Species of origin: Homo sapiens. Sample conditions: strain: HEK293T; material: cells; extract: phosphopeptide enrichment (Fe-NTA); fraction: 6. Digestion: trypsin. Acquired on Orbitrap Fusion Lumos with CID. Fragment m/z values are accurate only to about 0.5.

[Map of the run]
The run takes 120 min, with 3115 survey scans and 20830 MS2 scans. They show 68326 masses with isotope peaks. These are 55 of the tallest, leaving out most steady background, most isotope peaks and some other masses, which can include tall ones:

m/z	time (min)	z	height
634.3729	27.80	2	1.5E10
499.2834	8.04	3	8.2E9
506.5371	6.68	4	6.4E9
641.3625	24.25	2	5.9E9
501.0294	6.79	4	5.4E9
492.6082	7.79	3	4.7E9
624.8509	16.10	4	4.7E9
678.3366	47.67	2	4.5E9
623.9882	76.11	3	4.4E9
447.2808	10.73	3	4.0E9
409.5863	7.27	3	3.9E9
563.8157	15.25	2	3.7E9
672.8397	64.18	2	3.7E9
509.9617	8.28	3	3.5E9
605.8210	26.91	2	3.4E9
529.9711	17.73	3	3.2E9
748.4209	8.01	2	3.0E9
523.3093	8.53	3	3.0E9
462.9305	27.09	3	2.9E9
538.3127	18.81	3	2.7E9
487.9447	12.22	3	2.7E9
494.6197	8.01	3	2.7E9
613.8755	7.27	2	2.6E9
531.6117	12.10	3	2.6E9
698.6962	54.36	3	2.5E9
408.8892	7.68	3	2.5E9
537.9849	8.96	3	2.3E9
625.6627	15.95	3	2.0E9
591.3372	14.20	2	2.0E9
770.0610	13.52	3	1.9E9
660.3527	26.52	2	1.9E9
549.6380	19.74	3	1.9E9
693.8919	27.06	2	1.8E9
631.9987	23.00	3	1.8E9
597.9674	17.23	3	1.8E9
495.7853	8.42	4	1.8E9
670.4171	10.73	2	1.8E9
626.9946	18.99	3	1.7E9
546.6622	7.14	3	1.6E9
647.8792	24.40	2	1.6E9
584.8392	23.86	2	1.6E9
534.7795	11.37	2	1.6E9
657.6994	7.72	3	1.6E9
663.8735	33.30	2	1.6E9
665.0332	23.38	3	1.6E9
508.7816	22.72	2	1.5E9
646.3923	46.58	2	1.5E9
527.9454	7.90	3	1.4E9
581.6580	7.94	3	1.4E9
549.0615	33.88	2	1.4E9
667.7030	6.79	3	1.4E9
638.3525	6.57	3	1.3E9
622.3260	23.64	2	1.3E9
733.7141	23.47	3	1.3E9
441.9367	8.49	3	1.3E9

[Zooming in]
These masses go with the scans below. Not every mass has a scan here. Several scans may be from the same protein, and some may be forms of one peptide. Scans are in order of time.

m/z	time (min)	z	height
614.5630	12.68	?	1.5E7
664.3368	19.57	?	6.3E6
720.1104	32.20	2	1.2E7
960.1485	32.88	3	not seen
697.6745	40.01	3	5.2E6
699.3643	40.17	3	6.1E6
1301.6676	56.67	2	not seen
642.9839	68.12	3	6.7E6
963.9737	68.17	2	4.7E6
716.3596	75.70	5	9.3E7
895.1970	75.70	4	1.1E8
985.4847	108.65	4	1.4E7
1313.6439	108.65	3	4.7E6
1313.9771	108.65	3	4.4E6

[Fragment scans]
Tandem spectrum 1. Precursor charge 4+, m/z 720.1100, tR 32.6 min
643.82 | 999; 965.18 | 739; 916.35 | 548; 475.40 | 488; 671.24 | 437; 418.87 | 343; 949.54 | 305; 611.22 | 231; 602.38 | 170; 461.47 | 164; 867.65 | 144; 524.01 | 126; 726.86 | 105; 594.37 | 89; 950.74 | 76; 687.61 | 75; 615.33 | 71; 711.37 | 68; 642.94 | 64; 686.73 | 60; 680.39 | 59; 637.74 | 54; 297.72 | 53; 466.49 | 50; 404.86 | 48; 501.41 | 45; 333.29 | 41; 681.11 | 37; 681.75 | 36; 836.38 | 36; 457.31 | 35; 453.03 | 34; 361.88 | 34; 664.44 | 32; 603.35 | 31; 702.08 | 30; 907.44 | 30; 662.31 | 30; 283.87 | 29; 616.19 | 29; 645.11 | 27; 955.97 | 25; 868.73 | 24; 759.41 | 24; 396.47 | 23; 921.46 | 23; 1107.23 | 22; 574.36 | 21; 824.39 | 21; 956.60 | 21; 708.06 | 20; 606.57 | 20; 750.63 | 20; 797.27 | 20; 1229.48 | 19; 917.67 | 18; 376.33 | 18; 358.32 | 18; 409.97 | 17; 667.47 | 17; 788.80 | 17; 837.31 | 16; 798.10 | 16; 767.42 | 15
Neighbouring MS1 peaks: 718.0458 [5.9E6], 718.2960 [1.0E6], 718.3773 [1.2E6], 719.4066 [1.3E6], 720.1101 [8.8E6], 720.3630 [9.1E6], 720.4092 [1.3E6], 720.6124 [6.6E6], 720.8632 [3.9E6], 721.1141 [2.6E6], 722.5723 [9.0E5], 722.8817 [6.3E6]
Plausible peptides:
1. [+229.1629]-QVHAGNLPPSFS[+79.9663]EGSGGSRTPEK[+229.1629] (confidence 30%)
2. [+229.1629]-QVHAGNLPPSFSEGSGGSRT[+79.9663]PEK[+229.1629] (confidence 25%)
3. [+229.1629]-QVHAGNLPPS[+79.9663]FSEGSGGSRTPEK[+229.1629] (confidence 20%)
4. [+229.1629]-QVHAGNLPPSFSEGS[+79.9663]GGSRTPEK[+229.1629] (confidence 10%)
The doubt is over which residue is modified.
Source protein: OTU domain-containing protein 7B (OTUD7B, Q6GQQ9)
Annotated peaks, taking the likeliest candidate:
643.82 | 999 (y16^3+); 965.18 | 739 (y16^2+); 916.35 | 548 (y15^2+); 475.40 | 488 (b7^2+); 671.24 | 437 (?); 418.87 | 343 (b6^2+); 949.54 | 305 (b7); 611.22 | 231 (y16-98^3+ or y15^3+); 602.38 | 170 (y3); 461.47 | 164 (?); 867.65 | 144 (y15-98^2+ or y14^2+); 524.01 | 126 (b8^2+); 726.86 | 105 (b20-98^3+); 594.37 | 89 (b3); 950.74 | 76 (b7 isotope); 687.61 | 75 (?); 615.33 | 71 (?); 711.37 | 68 (?); 642.94 | 64 (?); 686.73 | 60 (?); 680.39 | 59 (?); 637.74 | 54 (?); 297.72 | 53 (b3^2+); 466.49 | 50 (?); 404.86 | 48 (?); 501.41 | 45 (?); 333.29 | 41 (b4^2+); 681.11 | 37 (?); 681.75 | 36 (?); 836.38 | 36 (b6); 457.31 | 35 (b2); 453.03 | 34 (?); 361.88 | 34 (b5^2+); 664.44 | 32 (?); 603.35 | 31 (y3 isotope); 702.08 | 30 (y12-98^2+); 907.44 | 30 (?); 662.31 | 30 (?); 283.87 | 29 (?); 616.19 | 29 (?); 645.11 | 27 (?); 955.97 | 25 (?); 868.73 | 24 (?); 759.41 | 24 (?); 396.47 | 23 (?); 921.46 | 23 (?); 1107.23 | 22 (y19^2+); 574.36 | 21 (?); 824.39 | 21 (y13^2+); 956.60 | 21 (?); 708.06 | 20 (?); 606.57 | 20 (?); 750.63 | 20 (?); 797.27 | 20 (?); 1229.48 | 19 (?); 917.67 | 18 (?); 376.33 | 18 (y1); 358.32 | 18 (?); 409.97 | 17 (?); 667.47 | 17 (?); 788.80 | 17 (?); 837.31 | 16 (b6 isotope); 798.10 | 16 (?); 767.42 | 15 (?)

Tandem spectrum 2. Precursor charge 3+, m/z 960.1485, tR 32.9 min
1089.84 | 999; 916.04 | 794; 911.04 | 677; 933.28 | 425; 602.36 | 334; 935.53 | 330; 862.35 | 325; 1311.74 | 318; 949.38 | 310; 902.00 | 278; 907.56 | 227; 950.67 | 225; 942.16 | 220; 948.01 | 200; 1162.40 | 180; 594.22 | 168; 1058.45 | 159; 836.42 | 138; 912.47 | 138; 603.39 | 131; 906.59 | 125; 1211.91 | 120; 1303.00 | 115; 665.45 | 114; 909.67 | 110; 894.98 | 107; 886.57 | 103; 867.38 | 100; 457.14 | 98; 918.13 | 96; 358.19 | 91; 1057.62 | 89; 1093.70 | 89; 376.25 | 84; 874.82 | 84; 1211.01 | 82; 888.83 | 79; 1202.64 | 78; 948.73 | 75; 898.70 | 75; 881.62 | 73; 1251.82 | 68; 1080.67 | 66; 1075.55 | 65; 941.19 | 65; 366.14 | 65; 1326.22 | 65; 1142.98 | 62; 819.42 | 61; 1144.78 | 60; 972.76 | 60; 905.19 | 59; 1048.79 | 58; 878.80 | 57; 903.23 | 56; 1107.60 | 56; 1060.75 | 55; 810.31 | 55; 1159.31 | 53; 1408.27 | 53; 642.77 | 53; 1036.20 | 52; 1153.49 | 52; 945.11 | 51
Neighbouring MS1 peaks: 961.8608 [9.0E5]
Plausible peptides:
1. [+229.1629]-QVHAGNLPPSFSEGSGGSRT[+79.9663]PEK[+229.1629] via the M+1 peak (confidence 35%)
2. [+229.1629]-QVHAGNLPPSFSEGS[+79.9663]GGSRTPEK[+229.1629] via the M+1 peak (confidence 35%)
3. [+229.1629]-QVHAGNLPPSFS[+79.9663]EGSGGSRTPEK[+229.1629] via the M+1 peak (confidence 5%)
4. [+229.1629]-QVHAGNLPPSFSEGSGGS[+79.9663]RTPEK[+229.1629] via the M+1 peak (confidence 5%)
5. something else (confidence 20%)
The doubt is over which residue is modified.
Source protein: OTU domain-containing protein 7B (OTUD7B, Q6GQQ9)
Annotated peaks, taking the likeliest candidate:
1089.84 | 999 (b20-98^2+); 916.04 | 794 (y16-98^2+ or y15^2+); 911.04 | 677 (?); 933.28 | 425 (?); 602.36 | 334 (y3); 935.53 | 330 (?); 862.35 | 325 (?); 1311.74 | 318 (?); 949.38 | 310 (b7); 902.00 | 278 (?); 907.56 | 227 (y15-18^2+); 950.67 | 225 (?); 942.16 | 220 (?); 948.01 | 200 (?); 1162.40 | 180 (y21-98^2+); 594.22 | 168 (b3); 1058.45 | 159 (?); 836.42 | 138 (b6); 912.47 | 138 (?); 603.39 | 131 (y3 isotope); 906.59 | 125 (?); 1211.91 | 120 (y22-98^2+); 1303.00 | 115 (?); 665.45 | 114 (b4); 909.67 | 110 (?); 894.98 | 107 (?); 886.57 | 103 (?); 867.38 | 100 (y15-98^2+); 457.14 | 98 (b2); 918.13 | 96 (?); 358.19 | 91 (b1); 1057.62 | 89 (?); 1093.70 | 89 (y20-98^2+); 376.25 | 84 (y1); 874.82 | 84 (?); 1211.01 | 82 (y21^2+); 888.83 | 79 (?); 1202.64 | 78 (?); 948.73 | 75 (?); 898.70 | 75 (?); 881.62 | 73 (?); 1251.82 | 68 (?); 1080.67 | 66 (?); 1075.55 | 65 (?); 941.19 | 65 (?); 366.14 | 65 (?); 1326.22 | 65 (?); 1142.98 | 62 (?); 819.42 | 61 (?); 1144.78 | 60 (?); 972.76 | 60 (y17-98^2+); 905.19 | 59 (?); 1048.79 | 58 (?); 878.80 | 57 (?); 903.23 | 56 (?); 1107.60 | 56 (?); 1060.75 | 55 (?); 810.31 | 55 (?); 1159.31 | 53 (?); 1408.27 | 53 (?); 642.77 | 53 (y10^2+); 1036.20 | 52 (?); 1153.49 | 52 (?); 945.11 | 51 (?)

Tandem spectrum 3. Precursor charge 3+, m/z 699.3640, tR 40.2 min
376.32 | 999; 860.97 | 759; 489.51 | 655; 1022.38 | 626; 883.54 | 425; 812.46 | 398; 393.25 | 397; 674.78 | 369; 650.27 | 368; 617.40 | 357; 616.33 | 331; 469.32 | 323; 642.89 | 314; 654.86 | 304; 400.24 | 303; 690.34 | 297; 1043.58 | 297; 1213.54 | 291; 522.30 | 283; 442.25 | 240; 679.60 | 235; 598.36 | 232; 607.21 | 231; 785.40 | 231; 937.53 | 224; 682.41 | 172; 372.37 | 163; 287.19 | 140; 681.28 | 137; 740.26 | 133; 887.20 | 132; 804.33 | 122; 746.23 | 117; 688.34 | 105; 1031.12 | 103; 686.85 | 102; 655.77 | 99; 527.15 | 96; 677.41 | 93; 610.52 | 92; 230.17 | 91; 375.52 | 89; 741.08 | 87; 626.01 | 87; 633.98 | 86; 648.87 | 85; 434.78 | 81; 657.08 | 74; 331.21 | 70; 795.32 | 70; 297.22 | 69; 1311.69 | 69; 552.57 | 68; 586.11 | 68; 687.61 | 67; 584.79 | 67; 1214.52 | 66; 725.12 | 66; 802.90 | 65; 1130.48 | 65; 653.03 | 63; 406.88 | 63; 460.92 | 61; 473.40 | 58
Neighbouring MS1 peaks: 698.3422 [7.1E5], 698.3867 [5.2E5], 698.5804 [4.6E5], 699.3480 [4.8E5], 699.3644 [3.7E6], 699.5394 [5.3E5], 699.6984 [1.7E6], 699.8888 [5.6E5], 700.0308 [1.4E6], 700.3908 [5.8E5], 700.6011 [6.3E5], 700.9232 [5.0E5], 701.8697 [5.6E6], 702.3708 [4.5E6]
Plausible peptides:
1. [+229.1629]-TPSTPVAC[+57.0215]ST[+79.9663]PAQLK[+229.1629] (confidence 95%)
Source protein: ATPase family AAA domain-containing protein 2 (ATAD2, Q6PL18)
Annotated peaks:
376.32 | 999 (y1); 860.97 | 759 (b14^2+); 489.51 | 655 (y2); 1022.38 | 626 (?); 883.54 | 425 (b7 or y14^2+); 812.46 | 398 (b6); 393.25 | 397 (y5^2+); 674.78 | 369 (?); 650.27 | 368 (?); 617.40 | 357 (y3); 616.33 | 331 (b4); 469.32 | 323 (?); 642.89 | 314 (y9^2+); 654.86 | 304 (?); 400.24 | 303 (a2); 690.34 | 297 (?); 1043.58 | 297 (b8); 1213.54 | 291 (y8); 522.30 | 283 (b8^2+); 442.25 | 240 (b7^2+); 679.60 | 235 (?); 598.36 | 232 (b4-18 or y8-18^2+); 607.21 | 231 (y8^2+ or b10-98^2+); 785.40 | 231 (y5); 937.53 | 224 (?); 682.41 | 172 (?); 372.37 | 163 (?); 287.19 | 140 (?); 681.28 | 137 (?); 740.26 | 133 (b12^2+); 887.20 | 132 (?); 804.33 | 122 (b13^2+); 746.23 | 117 (?); 688.34 | 105 (y4); 1031.12 | 103 (?); 686.85 | 102 (?); 655.77 | 99 (?); 527.15 | 96 (y7^2+); 677.41 | 93 (?); 610.52 | 92 (?); 230.17 | 91 (?); 375.52 | 89 (?); 741.08 | 87 (?); 626.01 | 87 (?); 633.98 | 86 (y9-18^2+); 648.87 | 85 (?); 434.78 | 81 (y6-98^2+); 657.08 | 74 (?); 331.21 | 70 (b1); 795.32 | 70 (b13-18^2+); 297.22 | 69 (?); 1311.69 | 69 (b10); 552.57 | 68 (?); 586.11 | 68 (?); 687.61 | 67 (?); 584.79 | 67 (?); 1214.52 | 66 (y8 isotope); 725.12 | 66 (?); 802.90 | 65 (?); 1130.48 | 65 (b9); 653.03 | 63 (?); 406.88 | 63 (b6^2+); 460.92 | 61 (?); 473.40 | 58 (?)

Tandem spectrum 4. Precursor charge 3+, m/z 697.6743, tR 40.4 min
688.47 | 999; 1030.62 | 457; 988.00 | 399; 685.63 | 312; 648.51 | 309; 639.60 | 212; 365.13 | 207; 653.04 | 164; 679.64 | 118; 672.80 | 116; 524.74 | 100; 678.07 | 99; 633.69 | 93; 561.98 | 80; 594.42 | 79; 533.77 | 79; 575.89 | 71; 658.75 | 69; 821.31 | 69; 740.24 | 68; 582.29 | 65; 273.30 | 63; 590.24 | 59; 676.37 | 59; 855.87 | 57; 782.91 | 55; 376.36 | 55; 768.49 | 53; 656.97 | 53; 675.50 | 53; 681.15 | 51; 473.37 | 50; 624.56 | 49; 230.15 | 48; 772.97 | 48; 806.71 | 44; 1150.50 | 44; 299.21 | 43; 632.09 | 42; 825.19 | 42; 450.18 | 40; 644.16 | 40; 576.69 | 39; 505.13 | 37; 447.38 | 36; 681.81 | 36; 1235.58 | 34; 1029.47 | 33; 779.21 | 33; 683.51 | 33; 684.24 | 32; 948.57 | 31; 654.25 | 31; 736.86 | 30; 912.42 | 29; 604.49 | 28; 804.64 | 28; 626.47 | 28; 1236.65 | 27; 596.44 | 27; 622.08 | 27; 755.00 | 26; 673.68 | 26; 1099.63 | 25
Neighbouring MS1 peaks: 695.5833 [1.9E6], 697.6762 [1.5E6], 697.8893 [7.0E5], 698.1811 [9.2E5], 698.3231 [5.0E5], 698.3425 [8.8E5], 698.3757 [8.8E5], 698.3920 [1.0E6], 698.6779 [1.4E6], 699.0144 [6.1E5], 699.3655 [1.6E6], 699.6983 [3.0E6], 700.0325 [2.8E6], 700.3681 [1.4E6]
Plausible peptides:
1. [+229.1629]-SS[+79.9663]PVVSTVLSGSSGSSSTR (confidence 55%)
2. [+229.1629]-S[+79.9663]SPVVSTVLSGSSGSSSTR (confidence 15%)
3. [+229.1629]-SSPVVST[+79.9663]VLSGSSGSSSTR (confidence 10%)
4. [+229.1629]-SSPVVS[+79.9663]TVLSGSSGSSSTR (confidence 5%)
5. something else (confidence 15%)
The doubt is over which residue is modified.
Source protein: Protein transport protein Sec24B (SEC24B, O95487)
Annotated peaks, taking the likeliest candidate:
688.47 | 999 (?); 1030.62 | 457 (?); 988.00 | 399 (?); 685.63 | 312 (?); 648.51 | 309 (?); 639.60 | 212 (?); 365.13 | 207 (?); 653.04 | 164 (?); 679.64 | 118 (?); 672.80 | 116 (?); 524.74 | 100 (?); 678.07 | 99 (?); 633.69 | 93 (b10^2+); 561.98 | 80 (?); 594.42 | 79 (y6); 533.77 | 79 (?); 575.89 | 71 (?); 658.75 | 69 (?); 821.31 | 69 (?); 740.24 | 68 (?); 582.29 | 65 (b4-98); 273.30 | 63 (?); 590.24 | 59 (?); 676.37 | 59 (?); 855.87 | 57 (?); 782.91 | 55 (?); 376.36 | 55 (?); 768.49 | 53 (?); 656.97 | 53 (?); 675.50 | 53 (?); 681.15 | 51 (?); 473.37 | 50 (?); 624.56 | 49 (?); 230.15 | 48 (?); 772.97 | 48 (?); 806.71 | 44 (?); 1150.50 | 44 (?); 299.21 | 43 (?); 632.09 | 42 (?); 825.19 | 42 (?); 450.18 | 40 (y4); 644.16 | 40 (?); 576.69 | 39 (?); 505.13 | 37 (?); 447.38 | 36 (?); 681.81 | 36 (?); 1235.58 | 34 (?); 1029.47 | 33 (?); 779.21 | 33 (?); 683.51 | 33 (?); 684.24 | 32 (?); 948.57 | 31 (?); 654.25 | 31 (?); 736.86 | 30 (?); 912.42 | 29 (y10); 604.49 | 28 (?); 804.64 | 28 (y17^2+); 626.47 | 28 (?); 1236.65 | 27 (?); 596.44 | 27 (?); 622.08 | 27 (?); 755.00 | 26 (?); 673.68 | 26 (?); 1099.63 | 25 (?)

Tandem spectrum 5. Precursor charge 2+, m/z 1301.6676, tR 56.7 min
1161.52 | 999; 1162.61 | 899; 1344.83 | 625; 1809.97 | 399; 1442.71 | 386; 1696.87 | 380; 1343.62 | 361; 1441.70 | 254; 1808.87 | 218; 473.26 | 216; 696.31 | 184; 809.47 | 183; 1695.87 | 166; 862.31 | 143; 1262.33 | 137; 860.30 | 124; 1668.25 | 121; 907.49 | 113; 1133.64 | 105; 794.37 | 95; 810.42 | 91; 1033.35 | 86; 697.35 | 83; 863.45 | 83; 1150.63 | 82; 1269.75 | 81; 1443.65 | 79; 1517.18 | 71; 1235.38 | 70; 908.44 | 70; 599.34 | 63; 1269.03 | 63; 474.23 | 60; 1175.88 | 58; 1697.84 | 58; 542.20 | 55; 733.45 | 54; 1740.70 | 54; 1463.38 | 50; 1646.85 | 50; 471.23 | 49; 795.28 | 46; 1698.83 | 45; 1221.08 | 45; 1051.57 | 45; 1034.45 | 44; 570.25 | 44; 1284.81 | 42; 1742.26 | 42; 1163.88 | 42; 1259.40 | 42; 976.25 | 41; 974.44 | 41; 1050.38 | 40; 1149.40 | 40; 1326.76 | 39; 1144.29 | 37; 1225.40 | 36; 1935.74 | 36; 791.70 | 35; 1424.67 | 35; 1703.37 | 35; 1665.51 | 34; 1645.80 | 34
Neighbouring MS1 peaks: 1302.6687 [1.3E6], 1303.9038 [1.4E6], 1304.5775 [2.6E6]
Plausible peptides:
1. [+229.1629]-LQVYEGGGQPPPQDLPGS[+79.9663]PK[+229.1629] (confidence 99%)
Source protein: Kinesin-like protein KIF18B (KIF18B, Q86Y91)
Annotated peaks:
1161.52 | 999 (b9); 1162.61 | 899 (b9 isotope); 1344.83 | 625 (y10); 1809.97 | 399 (?); 1442.71 | 386 (?); 1696.87 | 380 (?); 1343.62 | 361 (y11-98); 1441.70 | 254 (y11); 1808.87 | 218 (b15); 473.26 | 216 (y2); 696.31 | 184 (y5-98); 809.47 | 183 (y6-98); 1695.87 | 166 (b14); 862.31 | 143 (b5); 1262.33 | 137 (?); 860.30 | 124 (?); 1668.25 | 121 (?); 907.49 | 113 (y6); 1133.64 | 105 (a9); 794.37 | 95 (y5); 810.42 | 91 (y6-98 isotope); 1033.35 | 86 (b8); 697.35 | 83 (y4); 863.45 | 83 (b5 isotope); 1150.63 | 82 (y8); 1269.75 | 81 (?); 1443.65 | 79 (?); 1517.18 | 71 (?); 1235.38 | 70 (?); 908.44 | 70 (y6 isotope); 599.34 | 63 (y4-98); 1269.03 | 63 (?); 474.23 | 60 (y2 isotope); 1175.88 | 58 (?); 1697.84 | 58 (?); 542.20 | 55 (y3-98); 733.45 | 54 (b4); 1740.70 | 54 (y15); 1463.38 | 50 (?); 1646.85 | 50 (?); 471.23 | 49 (b2); 795.28 | 46 (y5 isotope); 1698.83 | 45 (?); 1221.08 | 45 (?); 1051.57 | 45 (?); 1034.45 | 44 (b8 isotope); 570.25 | 44 (b3); 1284.81 | 42 (?); 1742.26 | 42 (?); 1163.88 | 42 (?); 1259.40 | 42 (?); 976.25 | 41 (?); 974.44 | 41 (?); 1050.38 | 40 (?); 1149.40 | 40 (?); 1326.76 | 39 (y10-18); 1144.29 | 37 (?); 1225.40 | 36 (?); 1935.74 | 36 (?); 791.70 | 35 (?); 1424.67 | 35 (?); 1703.37 | 35 (?); 1665.51 | 34 (?); 1645.80 | 34 (?)

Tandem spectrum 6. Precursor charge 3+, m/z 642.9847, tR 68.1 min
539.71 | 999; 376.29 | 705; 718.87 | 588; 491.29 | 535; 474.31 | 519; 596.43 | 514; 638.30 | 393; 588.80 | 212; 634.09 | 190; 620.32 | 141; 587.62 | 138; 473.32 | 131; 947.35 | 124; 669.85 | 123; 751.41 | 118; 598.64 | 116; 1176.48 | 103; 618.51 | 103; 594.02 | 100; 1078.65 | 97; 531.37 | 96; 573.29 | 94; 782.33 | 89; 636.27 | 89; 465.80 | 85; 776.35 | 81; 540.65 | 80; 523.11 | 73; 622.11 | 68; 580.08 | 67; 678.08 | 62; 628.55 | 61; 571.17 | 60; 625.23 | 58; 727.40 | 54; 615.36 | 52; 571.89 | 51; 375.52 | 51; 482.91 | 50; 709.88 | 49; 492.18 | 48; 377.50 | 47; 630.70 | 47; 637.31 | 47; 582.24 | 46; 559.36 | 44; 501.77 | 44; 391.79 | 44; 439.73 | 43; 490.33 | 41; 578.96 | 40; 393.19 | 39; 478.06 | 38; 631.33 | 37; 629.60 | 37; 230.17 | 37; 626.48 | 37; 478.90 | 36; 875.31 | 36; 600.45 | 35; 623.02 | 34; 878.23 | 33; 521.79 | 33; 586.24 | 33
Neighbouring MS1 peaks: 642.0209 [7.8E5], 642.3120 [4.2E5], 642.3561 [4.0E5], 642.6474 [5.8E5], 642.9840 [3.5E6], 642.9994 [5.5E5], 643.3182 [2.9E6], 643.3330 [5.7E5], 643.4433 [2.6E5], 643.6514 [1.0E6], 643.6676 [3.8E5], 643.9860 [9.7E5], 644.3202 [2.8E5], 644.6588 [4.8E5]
Plausible peptides:
1. [+229.1629]-YSGVNQS[+79.9663]MLFDK[+229.1629] (confidence 90%)
2. [+229.1629]-YS[+79.9663]GVNQSMLFDK[+229.1629] (confidence 10%)
The doubt is over which residue is modified.
Source protein: ATPase family AAA domain-containing protein 2 (ATAD2, Q6PL18)
Annotated peaks, taking the likeliest candidate:
539.71 | 999 (b8-98^2+); 376.29 | 705 (y1); 718.87 | 588 (b10^2+); 491.29 | 535 (y2); 474.31 | 519 (b7-98^2+); 596.43 | 514 (b9-98^2+); 638.30 | 393 (y3); 588.80 | 212 (b8^2+); 634.09 | 190 (?); 620.32 | 141 (y3-18); 587.62 | 138 (?); 473.32 | 131 (y2-18); 947.35 | 124 (b7-98); 669.85 | 123 (b10-98^2+); 751.41 | 118 (y4); 598.64 | 116 (?); 1176.48 | 103 (b8); 618.51 | 103 (?); 594.02 | 100 (?); 1078.65 | 97 (?); 531.37 | 96 (?); 573.29 | 94 (?); 782.33 | 89 (?); 636.27 | 89 (b4 or b9-18^2+); 465.80 | 85 (?); 776.35 | 81 (b11^2+); 540.65 | 80 (?); 523.11 | 73 (?); 622.11 | 68 (?); 580.08 | 67 (?); 678.08 | 62 (?); 628.55 | 61 (?); 571.17 | 60 (?); 625.23 | 58 (?); 727.40 | 54 (b11-98^2+); 615.36 | 52 (?); 571.89 | 51 (?); 375.52 | 51 (?); 482.91 | 50 (?); 709.88 | 49 (b10-18^2+); 492.18 | 48 (y2 isotope); 377.50 | 47 (?); 630.70 | 47 (?); 637.31 | 47 (?); 582.24 | 46 (?); 559.36 | 44 (?); 501.77 | 44 (?); 391.79 | 44 (?); 439.73 | 43 (b6^2+); 490.33 | 41 (?); 578.96 | 40 (?); 393.19 | 39 (b1); 478.06 | 38 (?); 631.33 | 37 (?); 629.60 | 37 (?); 230.17 | 37 (?); 626.48 | 37 (?); 478.90 | 36 (?); 875.31 | 36 (?); 600.45 | 35 (?); 623.02 | 34 (?); 878.23 | 33 (?); 521.79 | 33 (?); 586.24 | 33 (?)

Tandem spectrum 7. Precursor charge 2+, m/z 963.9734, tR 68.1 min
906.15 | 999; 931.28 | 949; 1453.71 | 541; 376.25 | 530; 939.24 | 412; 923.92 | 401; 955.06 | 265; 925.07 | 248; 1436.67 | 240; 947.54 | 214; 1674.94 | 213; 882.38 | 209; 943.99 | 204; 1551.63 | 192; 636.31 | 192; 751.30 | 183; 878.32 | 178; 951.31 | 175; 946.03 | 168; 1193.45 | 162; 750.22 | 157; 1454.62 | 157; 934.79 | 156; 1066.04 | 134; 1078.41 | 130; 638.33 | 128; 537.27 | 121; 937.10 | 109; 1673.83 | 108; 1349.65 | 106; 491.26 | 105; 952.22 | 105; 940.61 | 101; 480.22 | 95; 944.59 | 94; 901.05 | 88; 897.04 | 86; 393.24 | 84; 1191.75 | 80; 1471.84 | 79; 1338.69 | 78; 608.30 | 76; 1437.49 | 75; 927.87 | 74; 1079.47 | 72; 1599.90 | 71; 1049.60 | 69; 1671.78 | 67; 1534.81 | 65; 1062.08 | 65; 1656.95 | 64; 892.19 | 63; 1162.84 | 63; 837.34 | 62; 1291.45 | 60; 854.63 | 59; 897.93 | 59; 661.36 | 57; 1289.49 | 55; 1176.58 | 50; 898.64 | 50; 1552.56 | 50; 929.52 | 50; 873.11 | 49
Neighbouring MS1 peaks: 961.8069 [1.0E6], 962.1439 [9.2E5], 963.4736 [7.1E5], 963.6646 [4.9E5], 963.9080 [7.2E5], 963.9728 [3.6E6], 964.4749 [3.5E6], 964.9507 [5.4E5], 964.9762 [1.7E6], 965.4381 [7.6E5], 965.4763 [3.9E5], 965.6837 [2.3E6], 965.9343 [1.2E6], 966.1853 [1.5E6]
The same neutral mass as scan 6, in a different charge state and at about the same time. The peaks in common include that scan's b1, b8, y1, y2, y3 and y4.
Plausible peptides:
1. [+229.1629]-YSGVNQS[+79.9663]MLFDK[+229.1629] (confidence 99%)
Source protein: ATPase family AAA domain-containing protein 2 (ATAD2, Q6PL18)
Annotated peaks:
906.15 | 999 (?); 931.28 | 949 (?); 1453.71 | 541 (b11-98); 376.25 | 530 (y1); 939.24 | 412 (?); 923.92 | 401 (?); 955.06 | 265 (parent-18^2+); 925.07 | 248 (?); 1436.67 | 240 (b10 or y11-98); 947.54 | 214 (b7-98); 1674.94 | 213 (?); 882.38 | 209 (y5); 943.99 | 204 (?); 1551.63 | 192 (b11); 636.31 | 192 (b4); 751.30 | 183 (y4); 878.32 | 178 (b6); 951.31 | 175 (y6-98); 946.03 | 168 (?); 1193.45 | 162 (y8-98); 750.22 | 157 (b5); 1454.62 | 157 (b11-98 isotope); 934.79 | 156 (?); 1066.04 | 134 (?); 1078.41 | 130 (b8-98); 638.33 | 128 (y3); 537.27 | 121 (b3); 937.10 | 109 (?); 1673.83 | 108 (?); 1349.65 | 106 (y10-98); 491.26 | 105 (y2); 952.22 | 105 (y6-98 isotope); 940.61 | 101 (?); 480.22 | 95 (b2); 944.59 | 94 (?); 901.05 | 88 (?); 897.04 | 86 (?); 393.24 | 84 (b1); 1191.75 | 80 (b9-98); 1471.84 | 79 (?); 1338.69 | 78 (b10-98); 608.30 | 76 (a4); 1437.49 | 75 (?); 927.87 | 74 (?); 1079.47 | 72 (?); 1599.90 | 71 (?); 1049.60 | 69 (y6); 1671.78 | 67 (?); 1534.81 | 65 (?); 1062.08 | 65 (?); 1656.95 | 64 (?); 892.19 | 63 (?); 1162.84 | 63 (?); 837.34 | 62 (?); 1291.45 | 60 (y8); 854.63 | 59 (?); 897.93 | 59 (?); 661.36 | 57 (?); 1289.49 | 55 (b9); 1176.58 | 50 (b8); 898.64 | 50 (?); 1552.56 | 50 (b11 isotope); 929.52 | 50 (?); 873.11 | 49 (?)

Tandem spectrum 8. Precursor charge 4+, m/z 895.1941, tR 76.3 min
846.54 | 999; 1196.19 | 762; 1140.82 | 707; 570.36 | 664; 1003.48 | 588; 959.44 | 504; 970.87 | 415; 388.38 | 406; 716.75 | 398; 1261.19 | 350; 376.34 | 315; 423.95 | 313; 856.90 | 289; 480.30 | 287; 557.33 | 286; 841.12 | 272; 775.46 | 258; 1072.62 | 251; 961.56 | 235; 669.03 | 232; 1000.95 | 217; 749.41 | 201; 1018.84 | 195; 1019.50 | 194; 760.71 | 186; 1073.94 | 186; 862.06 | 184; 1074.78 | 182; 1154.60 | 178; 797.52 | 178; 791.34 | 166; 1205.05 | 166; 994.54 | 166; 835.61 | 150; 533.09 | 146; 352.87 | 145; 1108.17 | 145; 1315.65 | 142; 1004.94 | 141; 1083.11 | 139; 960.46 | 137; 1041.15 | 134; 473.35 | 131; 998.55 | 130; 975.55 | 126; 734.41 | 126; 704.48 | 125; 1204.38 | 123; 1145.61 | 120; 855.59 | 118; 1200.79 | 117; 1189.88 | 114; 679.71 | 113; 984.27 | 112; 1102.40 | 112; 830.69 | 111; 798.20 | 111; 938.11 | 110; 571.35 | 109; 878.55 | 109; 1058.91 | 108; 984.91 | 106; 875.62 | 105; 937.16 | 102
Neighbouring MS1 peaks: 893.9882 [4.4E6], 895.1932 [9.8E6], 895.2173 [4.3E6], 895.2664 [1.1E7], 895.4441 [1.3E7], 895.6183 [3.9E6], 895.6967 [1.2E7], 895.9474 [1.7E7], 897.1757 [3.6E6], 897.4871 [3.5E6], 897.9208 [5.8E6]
Plausible peptides:
1. [+229.1629]-GGNVFAALIQDQS[+79.9663]EEEEEEEK[+229.1629]HPPK[+229.1629] (confidence 99%)
Source protein: ATP-binding cassette sub-family F member 1 (ABCF1, Q8NE71)
Annotated peaks:
846.54 | 999 (b7); 1196.19 | 762 (?); 1140.82 | 707 (y15-98^2+); 570.36 | 664 (y3); 1003.48 | 588 (b22^3+ or b23-98^3+); 959.44 | 504 (?); 970.87 | 415 (b22-98^3+); 388.38 | 406 (b6^2+); 716.75 | 398 (?); 1261.19 | 350 (y17-98^2+); 376.34 | 315 (y1); 423.95 | 313 (b7^2+); 856.90 | 289 (?); 480.30 | 287 (?); 557.33 | 286 (b4); 841.12 | 272 (?); 775.46 | 258 (b6); 1072.62 | 251 (b9); 961.56 | 235 (?); 669.03 | 232 (?); 1000.95 | 217 (?); 749.41 | 201 (?); 1018.84 | 195 (?); 1019.50 | 194 (?); 760.71 | 186 (?); 1073.94 | 186 (?); 862.06 | 184 (?); 1074.78 | 182 (?); 1154.60 | 178 (?); 797.52 | 178 (?); 791.34 | 166 (?); 1205.05 | 166 (?); 994.54 | 166 (?); 835.61 | 150 (?); 533.09 | 146 (y5^2+); 352.87 | 145 (?); 1108.17 | 145 (?); 1315.65 | 142 (b11); 1004.94 | 141 (?); 1083.11 | 139 (y14-98^2+); 960.46 | 137 (?); 1041.15 | 134 (y22^3+); 473.35 | 131 (y2); 998.55 | 130 (?); 975.55 | 126 (?); 734.41 | 126 (?); 704.48 | 125 (b5); 1204.38 | 123 (?); 1145.61 | 120 (?); 855.59 | 118 (y10^2+); 1200.79 | 117 (b10); 1189.88 | 114 (y15^2+); 679.71 | 113 (?); 984.27 | 112 (?); 1102.40 | 112 (?); 830.69 | 111 (?); 798.20 | 111 (?); 938.11 | 110 (?); 571.35 | 109 (y3 isotope); 878.55 | 109 (?); 1058.91 | 108 (?); 984.91 | 106 (?); 875.62 | 105 (?); 937.16 | 102 (?)

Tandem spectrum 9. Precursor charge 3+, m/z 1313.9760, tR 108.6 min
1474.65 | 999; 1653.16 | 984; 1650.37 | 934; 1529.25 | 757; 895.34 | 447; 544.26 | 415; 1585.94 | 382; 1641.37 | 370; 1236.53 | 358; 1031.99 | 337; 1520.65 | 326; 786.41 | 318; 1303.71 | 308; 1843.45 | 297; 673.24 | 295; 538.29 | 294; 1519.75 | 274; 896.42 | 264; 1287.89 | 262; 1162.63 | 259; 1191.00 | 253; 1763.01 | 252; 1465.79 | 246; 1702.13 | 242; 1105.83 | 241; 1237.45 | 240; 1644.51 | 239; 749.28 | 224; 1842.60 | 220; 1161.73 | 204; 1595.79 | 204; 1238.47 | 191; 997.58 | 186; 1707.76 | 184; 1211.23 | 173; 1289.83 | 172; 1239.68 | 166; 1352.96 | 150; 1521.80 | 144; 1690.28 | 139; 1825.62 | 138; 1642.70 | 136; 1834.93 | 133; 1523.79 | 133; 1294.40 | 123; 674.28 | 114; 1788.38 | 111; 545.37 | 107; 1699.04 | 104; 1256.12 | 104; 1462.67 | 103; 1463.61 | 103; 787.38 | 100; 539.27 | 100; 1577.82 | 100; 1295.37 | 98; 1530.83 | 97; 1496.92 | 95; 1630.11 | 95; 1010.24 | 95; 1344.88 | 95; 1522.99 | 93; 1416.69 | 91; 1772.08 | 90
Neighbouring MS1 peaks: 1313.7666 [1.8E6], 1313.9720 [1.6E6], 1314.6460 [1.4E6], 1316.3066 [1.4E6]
Plausible peptides:
1. [+229.1629]-AQDEIPALSVSRPQ[+0.9840]TGLS[+79.9663]FLGPEPEDLEDLYSR (confidence 90%)
Source protein: 26S proteasome regulatory subunit 6B (PSMC4, P43686)
Annotated peaks:
1474.65 | 999 (b26-98^2+); 1653.16 | 984 (b29-98^2+); 1650.37 | 934 (?); 1529.25 | 757 (y27^2+); 895.34 | 447 (y7); 544.26 | 415 (b3); 1585.94 | 382 (?); 1641.37 | 370 (?); 1236.53 | 358 (y10); 1031.99 | 337 (b18-98^2+); 1520.65 | 326 (?); 786.41 | 318 (b5); 1303.71 | 308 (b23-98^2+); 1843.45 | 297 (?); 673.24 | 295 (b4); 538.29 | 294 (y4); 1519.75 | 274 (y13); 896.42 | 264 (y7 isotope); 1287.89 | 262 (?); 1162.63 | 259 (?); 1191.00 | 253 (?); 1763.01 | 252 (?); 1465.79 | 246 (b25^2+); 1702.13 | 242 (b29^2+); 1105.83 | 241 (b19-98^2+); 1237.45 | 240 (y10 isotope); 1644.51 | 239 (b28^2+); 749.28 | 224 (?); 1842.60 | 220 (?); 1161.73 | 204 (?); 1595.79 | 204 (b28-98^2+); 1238.47 | 191 (?); 997.58 | 186 (b17^2+); 1707.76 | 184 (?); 1211.23 | 173 (b20^2+); 1289.83 | 172 (?); 1239.68 | 166 (?); 1352.96 | 150 (b23^2+); 1521.80 | 144 (?); 1690.28 | 139 (?); 1825.62 | 138 (?); 1642.70 | 136 (?); 1834.93 | 133 (?); 1523.79 | 133 (?); 1294.40 | 123 (?); 674.28 | 114 (b4 isotope); 1788.38 | 111 (?); 545.37 | 107 (b3 isotope); 1699.04 | 104 (y30^2+); 1256.12 | 104 (?); 1462.67 | 103 (y12); 1463.61 | 103 (y12 isotope); 787.38 | 100 (b5 isotope); 539.27 | 100 (y4 isotope); 1577.82 | 100 (y28^2+); 1295.37 | 98 (?); 1530.83 | 97 (b27-98^2+); 1496.92 | 95 (b12); 1630.11 | 95 (?); 1010.24 | 95 (?); 1344.88 | 95 (y24-98^2+); 1522.99 | 93 (?); 1416.69 | 91 (b25-98^2+); 1772.08 | 90 (?)

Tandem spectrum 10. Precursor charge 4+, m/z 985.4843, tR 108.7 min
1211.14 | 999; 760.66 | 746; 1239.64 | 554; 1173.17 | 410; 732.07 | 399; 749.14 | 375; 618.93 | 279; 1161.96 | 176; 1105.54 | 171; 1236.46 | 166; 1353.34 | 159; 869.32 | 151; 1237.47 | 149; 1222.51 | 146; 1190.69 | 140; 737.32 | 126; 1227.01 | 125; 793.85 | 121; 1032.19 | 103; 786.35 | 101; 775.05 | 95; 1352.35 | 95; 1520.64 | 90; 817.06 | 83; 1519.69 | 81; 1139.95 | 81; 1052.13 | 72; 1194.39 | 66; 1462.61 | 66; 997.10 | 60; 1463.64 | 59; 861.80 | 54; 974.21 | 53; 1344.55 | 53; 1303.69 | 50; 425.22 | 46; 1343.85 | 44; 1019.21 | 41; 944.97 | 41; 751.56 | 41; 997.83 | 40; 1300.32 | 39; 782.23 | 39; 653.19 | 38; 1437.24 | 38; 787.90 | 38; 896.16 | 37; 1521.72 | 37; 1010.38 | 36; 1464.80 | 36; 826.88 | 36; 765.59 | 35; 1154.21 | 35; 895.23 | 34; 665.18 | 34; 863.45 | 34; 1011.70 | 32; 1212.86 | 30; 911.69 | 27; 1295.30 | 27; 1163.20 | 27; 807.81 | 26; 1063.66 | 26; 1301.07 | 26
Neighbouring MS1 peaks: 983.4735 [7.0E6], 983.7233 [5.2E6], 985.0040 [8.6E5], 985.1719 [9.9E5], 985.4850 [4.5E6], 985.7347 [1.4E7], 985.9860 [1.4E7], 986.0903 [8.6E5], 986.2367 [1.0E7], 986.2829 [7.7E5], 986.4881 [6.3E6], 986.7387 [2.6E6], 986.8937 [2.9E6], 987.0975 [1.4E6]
Compared with scan 9, this peptide measures about 1.00 Da lighter. Recurring here: scan 9's b5, b17^2+, y7, y10, y12 and y13.
Plausible peptides:
1. [+229.1629]-AQDEIPALSVSRPQTGLS[+79.9663]FLGPEPEDLEDLYSR (confidence 70%)
2. [+229.1629]-AQDEIPALS[+79.9663]VSRPQTGLSFLGPEPEDLEDLYSR (confidence 15%)
3. [+229.1629]-AQDEIPALSVSRPQT[+79.9663]GLSFLGPEPEDLEDLYSR (confidence 5%)
The doubt is over which residue is modified.
Source protein: 26S proteasome regulatory subunit 6B (PSMC4, P43686)
Annotated peaks, taking the likeliest candidate:
1211.14 | 999 (?); 760.66 | 746 (y13^2+); 1239.64 | 554 (?); 1173.17 | 410 (y21-98^2+ or y20^2+); 732.07 | 399 (y12^2+); 749.14 | 375 (b12^2+); 618.93 | 279 (y10^2+); 1161.96 | 176 (b20-98^2+); 1105.54 | 171 (b19-98^2+); 1236.46 | 166 (y10); 1353.34 | 159 (?); 869.32 | 151 (?); 1237.47 | 149 (y10 isotope); 1222.51 | 146 (y21^2+); 1190.69 | 140 (?); 737.32 | 126 (?); 1227.01 | 125 (?); 793.85 | 121 (?); 1032.19 | 103 (?); 786.35 | 101 (b5); 775.05 | 95 (?); 1352.35 | 95 (b23^2+); 1520.64 | 90 (?); 817.06 | 83 (y14^2+); 1519.69 | 81 (y13); 1139.95 | 81 (?); 1052.13 | 72 (?); 1194.39 | 66 (?); 1462.61 | 66 (y12); 997.10 | 60 (b17^2+); 1463.64 | 59 (y12 isotope); 861.80 | 54 (?); 974.21 | 53 (y16^2+); 1344.55 | 53 (?); 1303.69 | 50 (?); 425.22 | 46 (y3); 1343.85 | 44 (?); 1019.21 | 41 (?); 944.97 | 41 (?); 751.56 | 41 (?); 997.83 | 40 (?); 1300.32 | 39 (y22^2+); 782.23 | 39 (y6); 653.19 | 38 (y5); 1437.24 | 38 (?); 787.90 | 38 (?); 896.16 | 37 (?); 1521.72 | 37 (?); 1010.38 | 36 (y8); 1464.80 | 36 (?); 826.88 | 36 (?); 765.59 | 35 (?); 1154.21 | 35 (b19^2+); 895.23 | 34 (y7); 665.18 | 34 (?); 863.45 | 34 (?); 1011.70 | 32 (?); 1212.86 | 30 (?); 911.69 | 27 (?); 1295.30 | 27 (?); 1163.20 | 27 (?); 807.81 | 26 (?); 1063.66 | 26 (?); 1301.07 | 26 (?)

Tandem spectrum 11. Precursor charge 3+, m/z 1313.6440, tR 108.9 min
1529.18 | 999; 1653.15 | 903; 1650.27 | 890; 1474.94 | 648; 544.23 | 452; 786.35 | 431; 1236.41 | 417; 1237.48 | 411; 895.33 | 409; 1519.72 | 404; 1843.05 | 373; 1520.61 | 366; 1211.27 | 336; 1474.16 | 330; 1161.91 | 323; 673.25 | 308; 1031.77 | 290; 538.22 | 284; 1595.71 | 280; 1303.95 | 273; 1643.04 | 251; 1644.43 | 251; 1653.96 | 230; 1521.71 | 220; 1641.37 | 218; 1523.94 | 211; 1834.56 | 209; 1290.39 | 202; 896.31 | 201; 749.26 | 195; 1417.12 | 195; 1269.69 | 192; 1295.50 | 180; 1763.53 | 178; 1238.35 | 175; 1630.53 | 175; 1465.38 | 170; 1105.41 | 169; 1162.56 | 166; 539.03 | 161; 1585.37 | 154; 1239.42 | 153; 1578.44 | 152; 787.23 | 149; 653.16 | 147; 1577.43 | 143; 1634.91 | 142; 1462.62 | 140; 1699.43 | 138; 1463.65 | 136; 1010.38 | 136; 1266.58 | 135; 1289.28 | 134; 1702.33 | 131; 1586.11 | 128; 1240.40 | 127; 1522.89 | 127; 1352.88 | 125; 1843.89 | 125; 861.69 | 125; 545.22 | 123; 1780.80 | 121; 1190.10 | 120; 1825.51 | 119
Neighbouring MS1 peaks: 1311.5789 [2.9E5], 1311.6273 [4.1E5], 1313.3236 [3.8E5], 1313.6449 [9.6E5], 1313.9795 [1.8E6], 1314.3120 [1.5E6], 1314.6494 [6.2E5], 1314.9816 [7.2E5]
Relative to scan 9, this peptide measures about 1.00 Da lighter. The peaks in common include scan 9's b25^2+, y4, y7, y10, y12, y13, y27^2+ and y28^2+.
Plausible peptides:
1. [+229.1629]-AQDEIPALSVSRPQTGLS[+79.9663]FLGPEPEDLEDLYSR (confidence 65%)
2. [+229.1629]-AQDEIPALS[+79.9663]VSRPQTGLSFLGPEPEDLEDLYSR (confidence 20%)
3. [+229.1629]-AQDEIPALSVSRPQT[+79.9663]GLSFLGPEPEDLEDLYSR (confidence 10%)
4. [+229.1629]-AQDEIPALSVS[+79.9663]RPQTGLSFLGPEPEDLEDLYSR (confidence 5%)
The doubt is over which residue is modified.
Source protein: 26S proteasome regulatory subunit 6B (PSMC4, P43686)
Annotated peaks, taking the likeliest candidate:
1529.18 | 999 (y27^2+); 1653.15 | 903 (?); 1650.27 | 890 (?); 1474.94 | 648 (?); 544.23 | 452 (b3); 786.35 | 431 (b5); 1236.41 | 417 (y10); 1237.48 | 411 (?); 895.33 | 409 (y7); 1519.72 | 404 (y13); 1843.05 | 373 (?); 1520.61 | 366 (y13 isotope); 1211.27 | 336 (?); 1474.16 | 330 (b26-98^2+); 1161.91 | 323 (b20-98^2+); 673.25 | 308 (b4); 1031.77 | 290 (b18-98^2+); 538.22 | 284 (y4); 1595.71 | 280 (?); 1303.95 | 273 (?); 1643.04 | 251 (?); 1644.43 | 251 (?); 1653.96 | 230 (?); 1521.71 | 220 (?); 1641.37 | 218 (?); 1523.94 | 211 (?); 1834.56 | 209 (?); 1290.39 | 202 (?); 896.31 | 201 (y7 isotope); 749.26 | 195 (?); 1417.12 | 195 (?); 1269.69 | 192 (?); 1295.50 | 180 (?); 1763.53 | 178 (?); 1238.35 | 175 (?); 1630.53 | 175 (?); 1465.38 | 170 (b25^2+); 1105.41 | 169 (?); 1162.56 | 166 (?); 539.03 | 161 (?); 1585.37 | 154 (?); 1239.42 | 153 (?); 1578.44 | 152 (?); 787.23 | 149 (b5 isotope); 653.16 | 147 (y5); 1577.43 | 143 (y28^2+); 1634.91 | 142 (b28-18^2+); 1462.62 | 140 (y12); 1699.43 | 138 (?); 1463.65 | 136 (y12 isotope); 1010.38 | 136 (y8); 1266.58 | 135 (?); 1289.28 | 134 (?); 1702.33 | 131 (?); 1586.11 | 128 (?); 1240.40 | 127 (?); 1522.89 | 127 (?); 1352.88 | 125 (?); 1843.89 | 125 (?); 861.69 | 125 (?); 545.22 | 123 (b3 isotope); 1780.80 | 121 (?); 1190.10 | 120 (b21-98^2+); 1825.51 | 119 (?)

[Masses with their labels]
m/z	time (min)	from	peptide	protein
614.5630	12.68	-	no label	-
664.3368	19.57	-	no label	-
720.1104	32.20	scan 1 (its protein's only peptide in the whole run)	[+229.1629]-QVHAGNLPPSFS[+79.9663]EGSGGSRTPEK[+229.1629] (site uncertain)	OTUD7B (rests on one peptide)
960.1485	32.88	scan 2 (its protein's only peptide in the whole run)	[+229.1629]-QVHAGNLPPSFSEGSGGSRT[+79.9663]PEK[+229.1629] via the M+1 peak (site uncertain)	OTUD7B (rests on one peptide)
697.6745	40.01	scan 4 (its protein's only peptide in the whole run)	[+229.1629]-SS[+79.9663]PVVSTVLSGSSGSSSTR (site uncertain)	SEC24B (rests on one peptide)
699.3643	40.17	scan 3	[+229.1629]-TPSTPVAC[+57.0215]ST[+79.9663]PAQLK[+229.1629]	ATAD2
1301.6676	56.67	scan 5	[+229.1629]-LQVYEGGGQPPPQDLPGS[+79.9663]PK[+229.1629]	KIF18B
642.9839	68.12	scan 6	[+229.1629]-YSGVNQS[+79.9663]MLFDK[+229.1629] (site uncertain)	ATAD2
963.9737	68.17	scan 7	[+229.1629]-YSGVNQS[+79.9663]MLFDK[+229.1629]	ATAD2
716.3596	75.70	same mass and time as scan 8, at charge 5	[+229.1629]-GGNVFAALIQDQS[+79.9663]EEEEEEEK[+229.1629]HPPK[+229.1629]	ABCF1
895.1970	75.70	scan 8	[+229.1629]-GGNVFAALIQDQS[+79.9663]EEEEEEEK[+229.1629]HPPK[+229.1629]	ABCF1
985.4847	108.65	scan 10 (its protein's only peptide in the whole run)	[+229.1629]-AQDEIPALSVSRPQTGLS[+79.9663]FLGPEPEDLEDLYSR (site uncertain)	PSMC4 (rests on one peptide)
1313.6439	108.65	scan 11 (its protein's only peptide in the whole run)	[+229.1629]-AQDEIPALSVSRPQTGLS[+79.9663]FLGPEPEDLEDLYSR (site uncertain)	PSMC4 (rests on one peptide)
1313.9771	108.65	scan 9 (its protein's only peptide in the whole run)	[+229.1629]-AQDEIPALSVSRPQ[+0.9840]TGLS[+79.9663]FLGPEPEDLEDLYSR	PSMC4 (rests on one peptide)

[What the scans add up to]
- Scans 3, 6 and 7: 2 peptides of ATPase family AAA domain-containing protein 2 (ATAD2, Q6PL18). These scans cover residues 164-175 and 1149-1163 of its 1390 residues.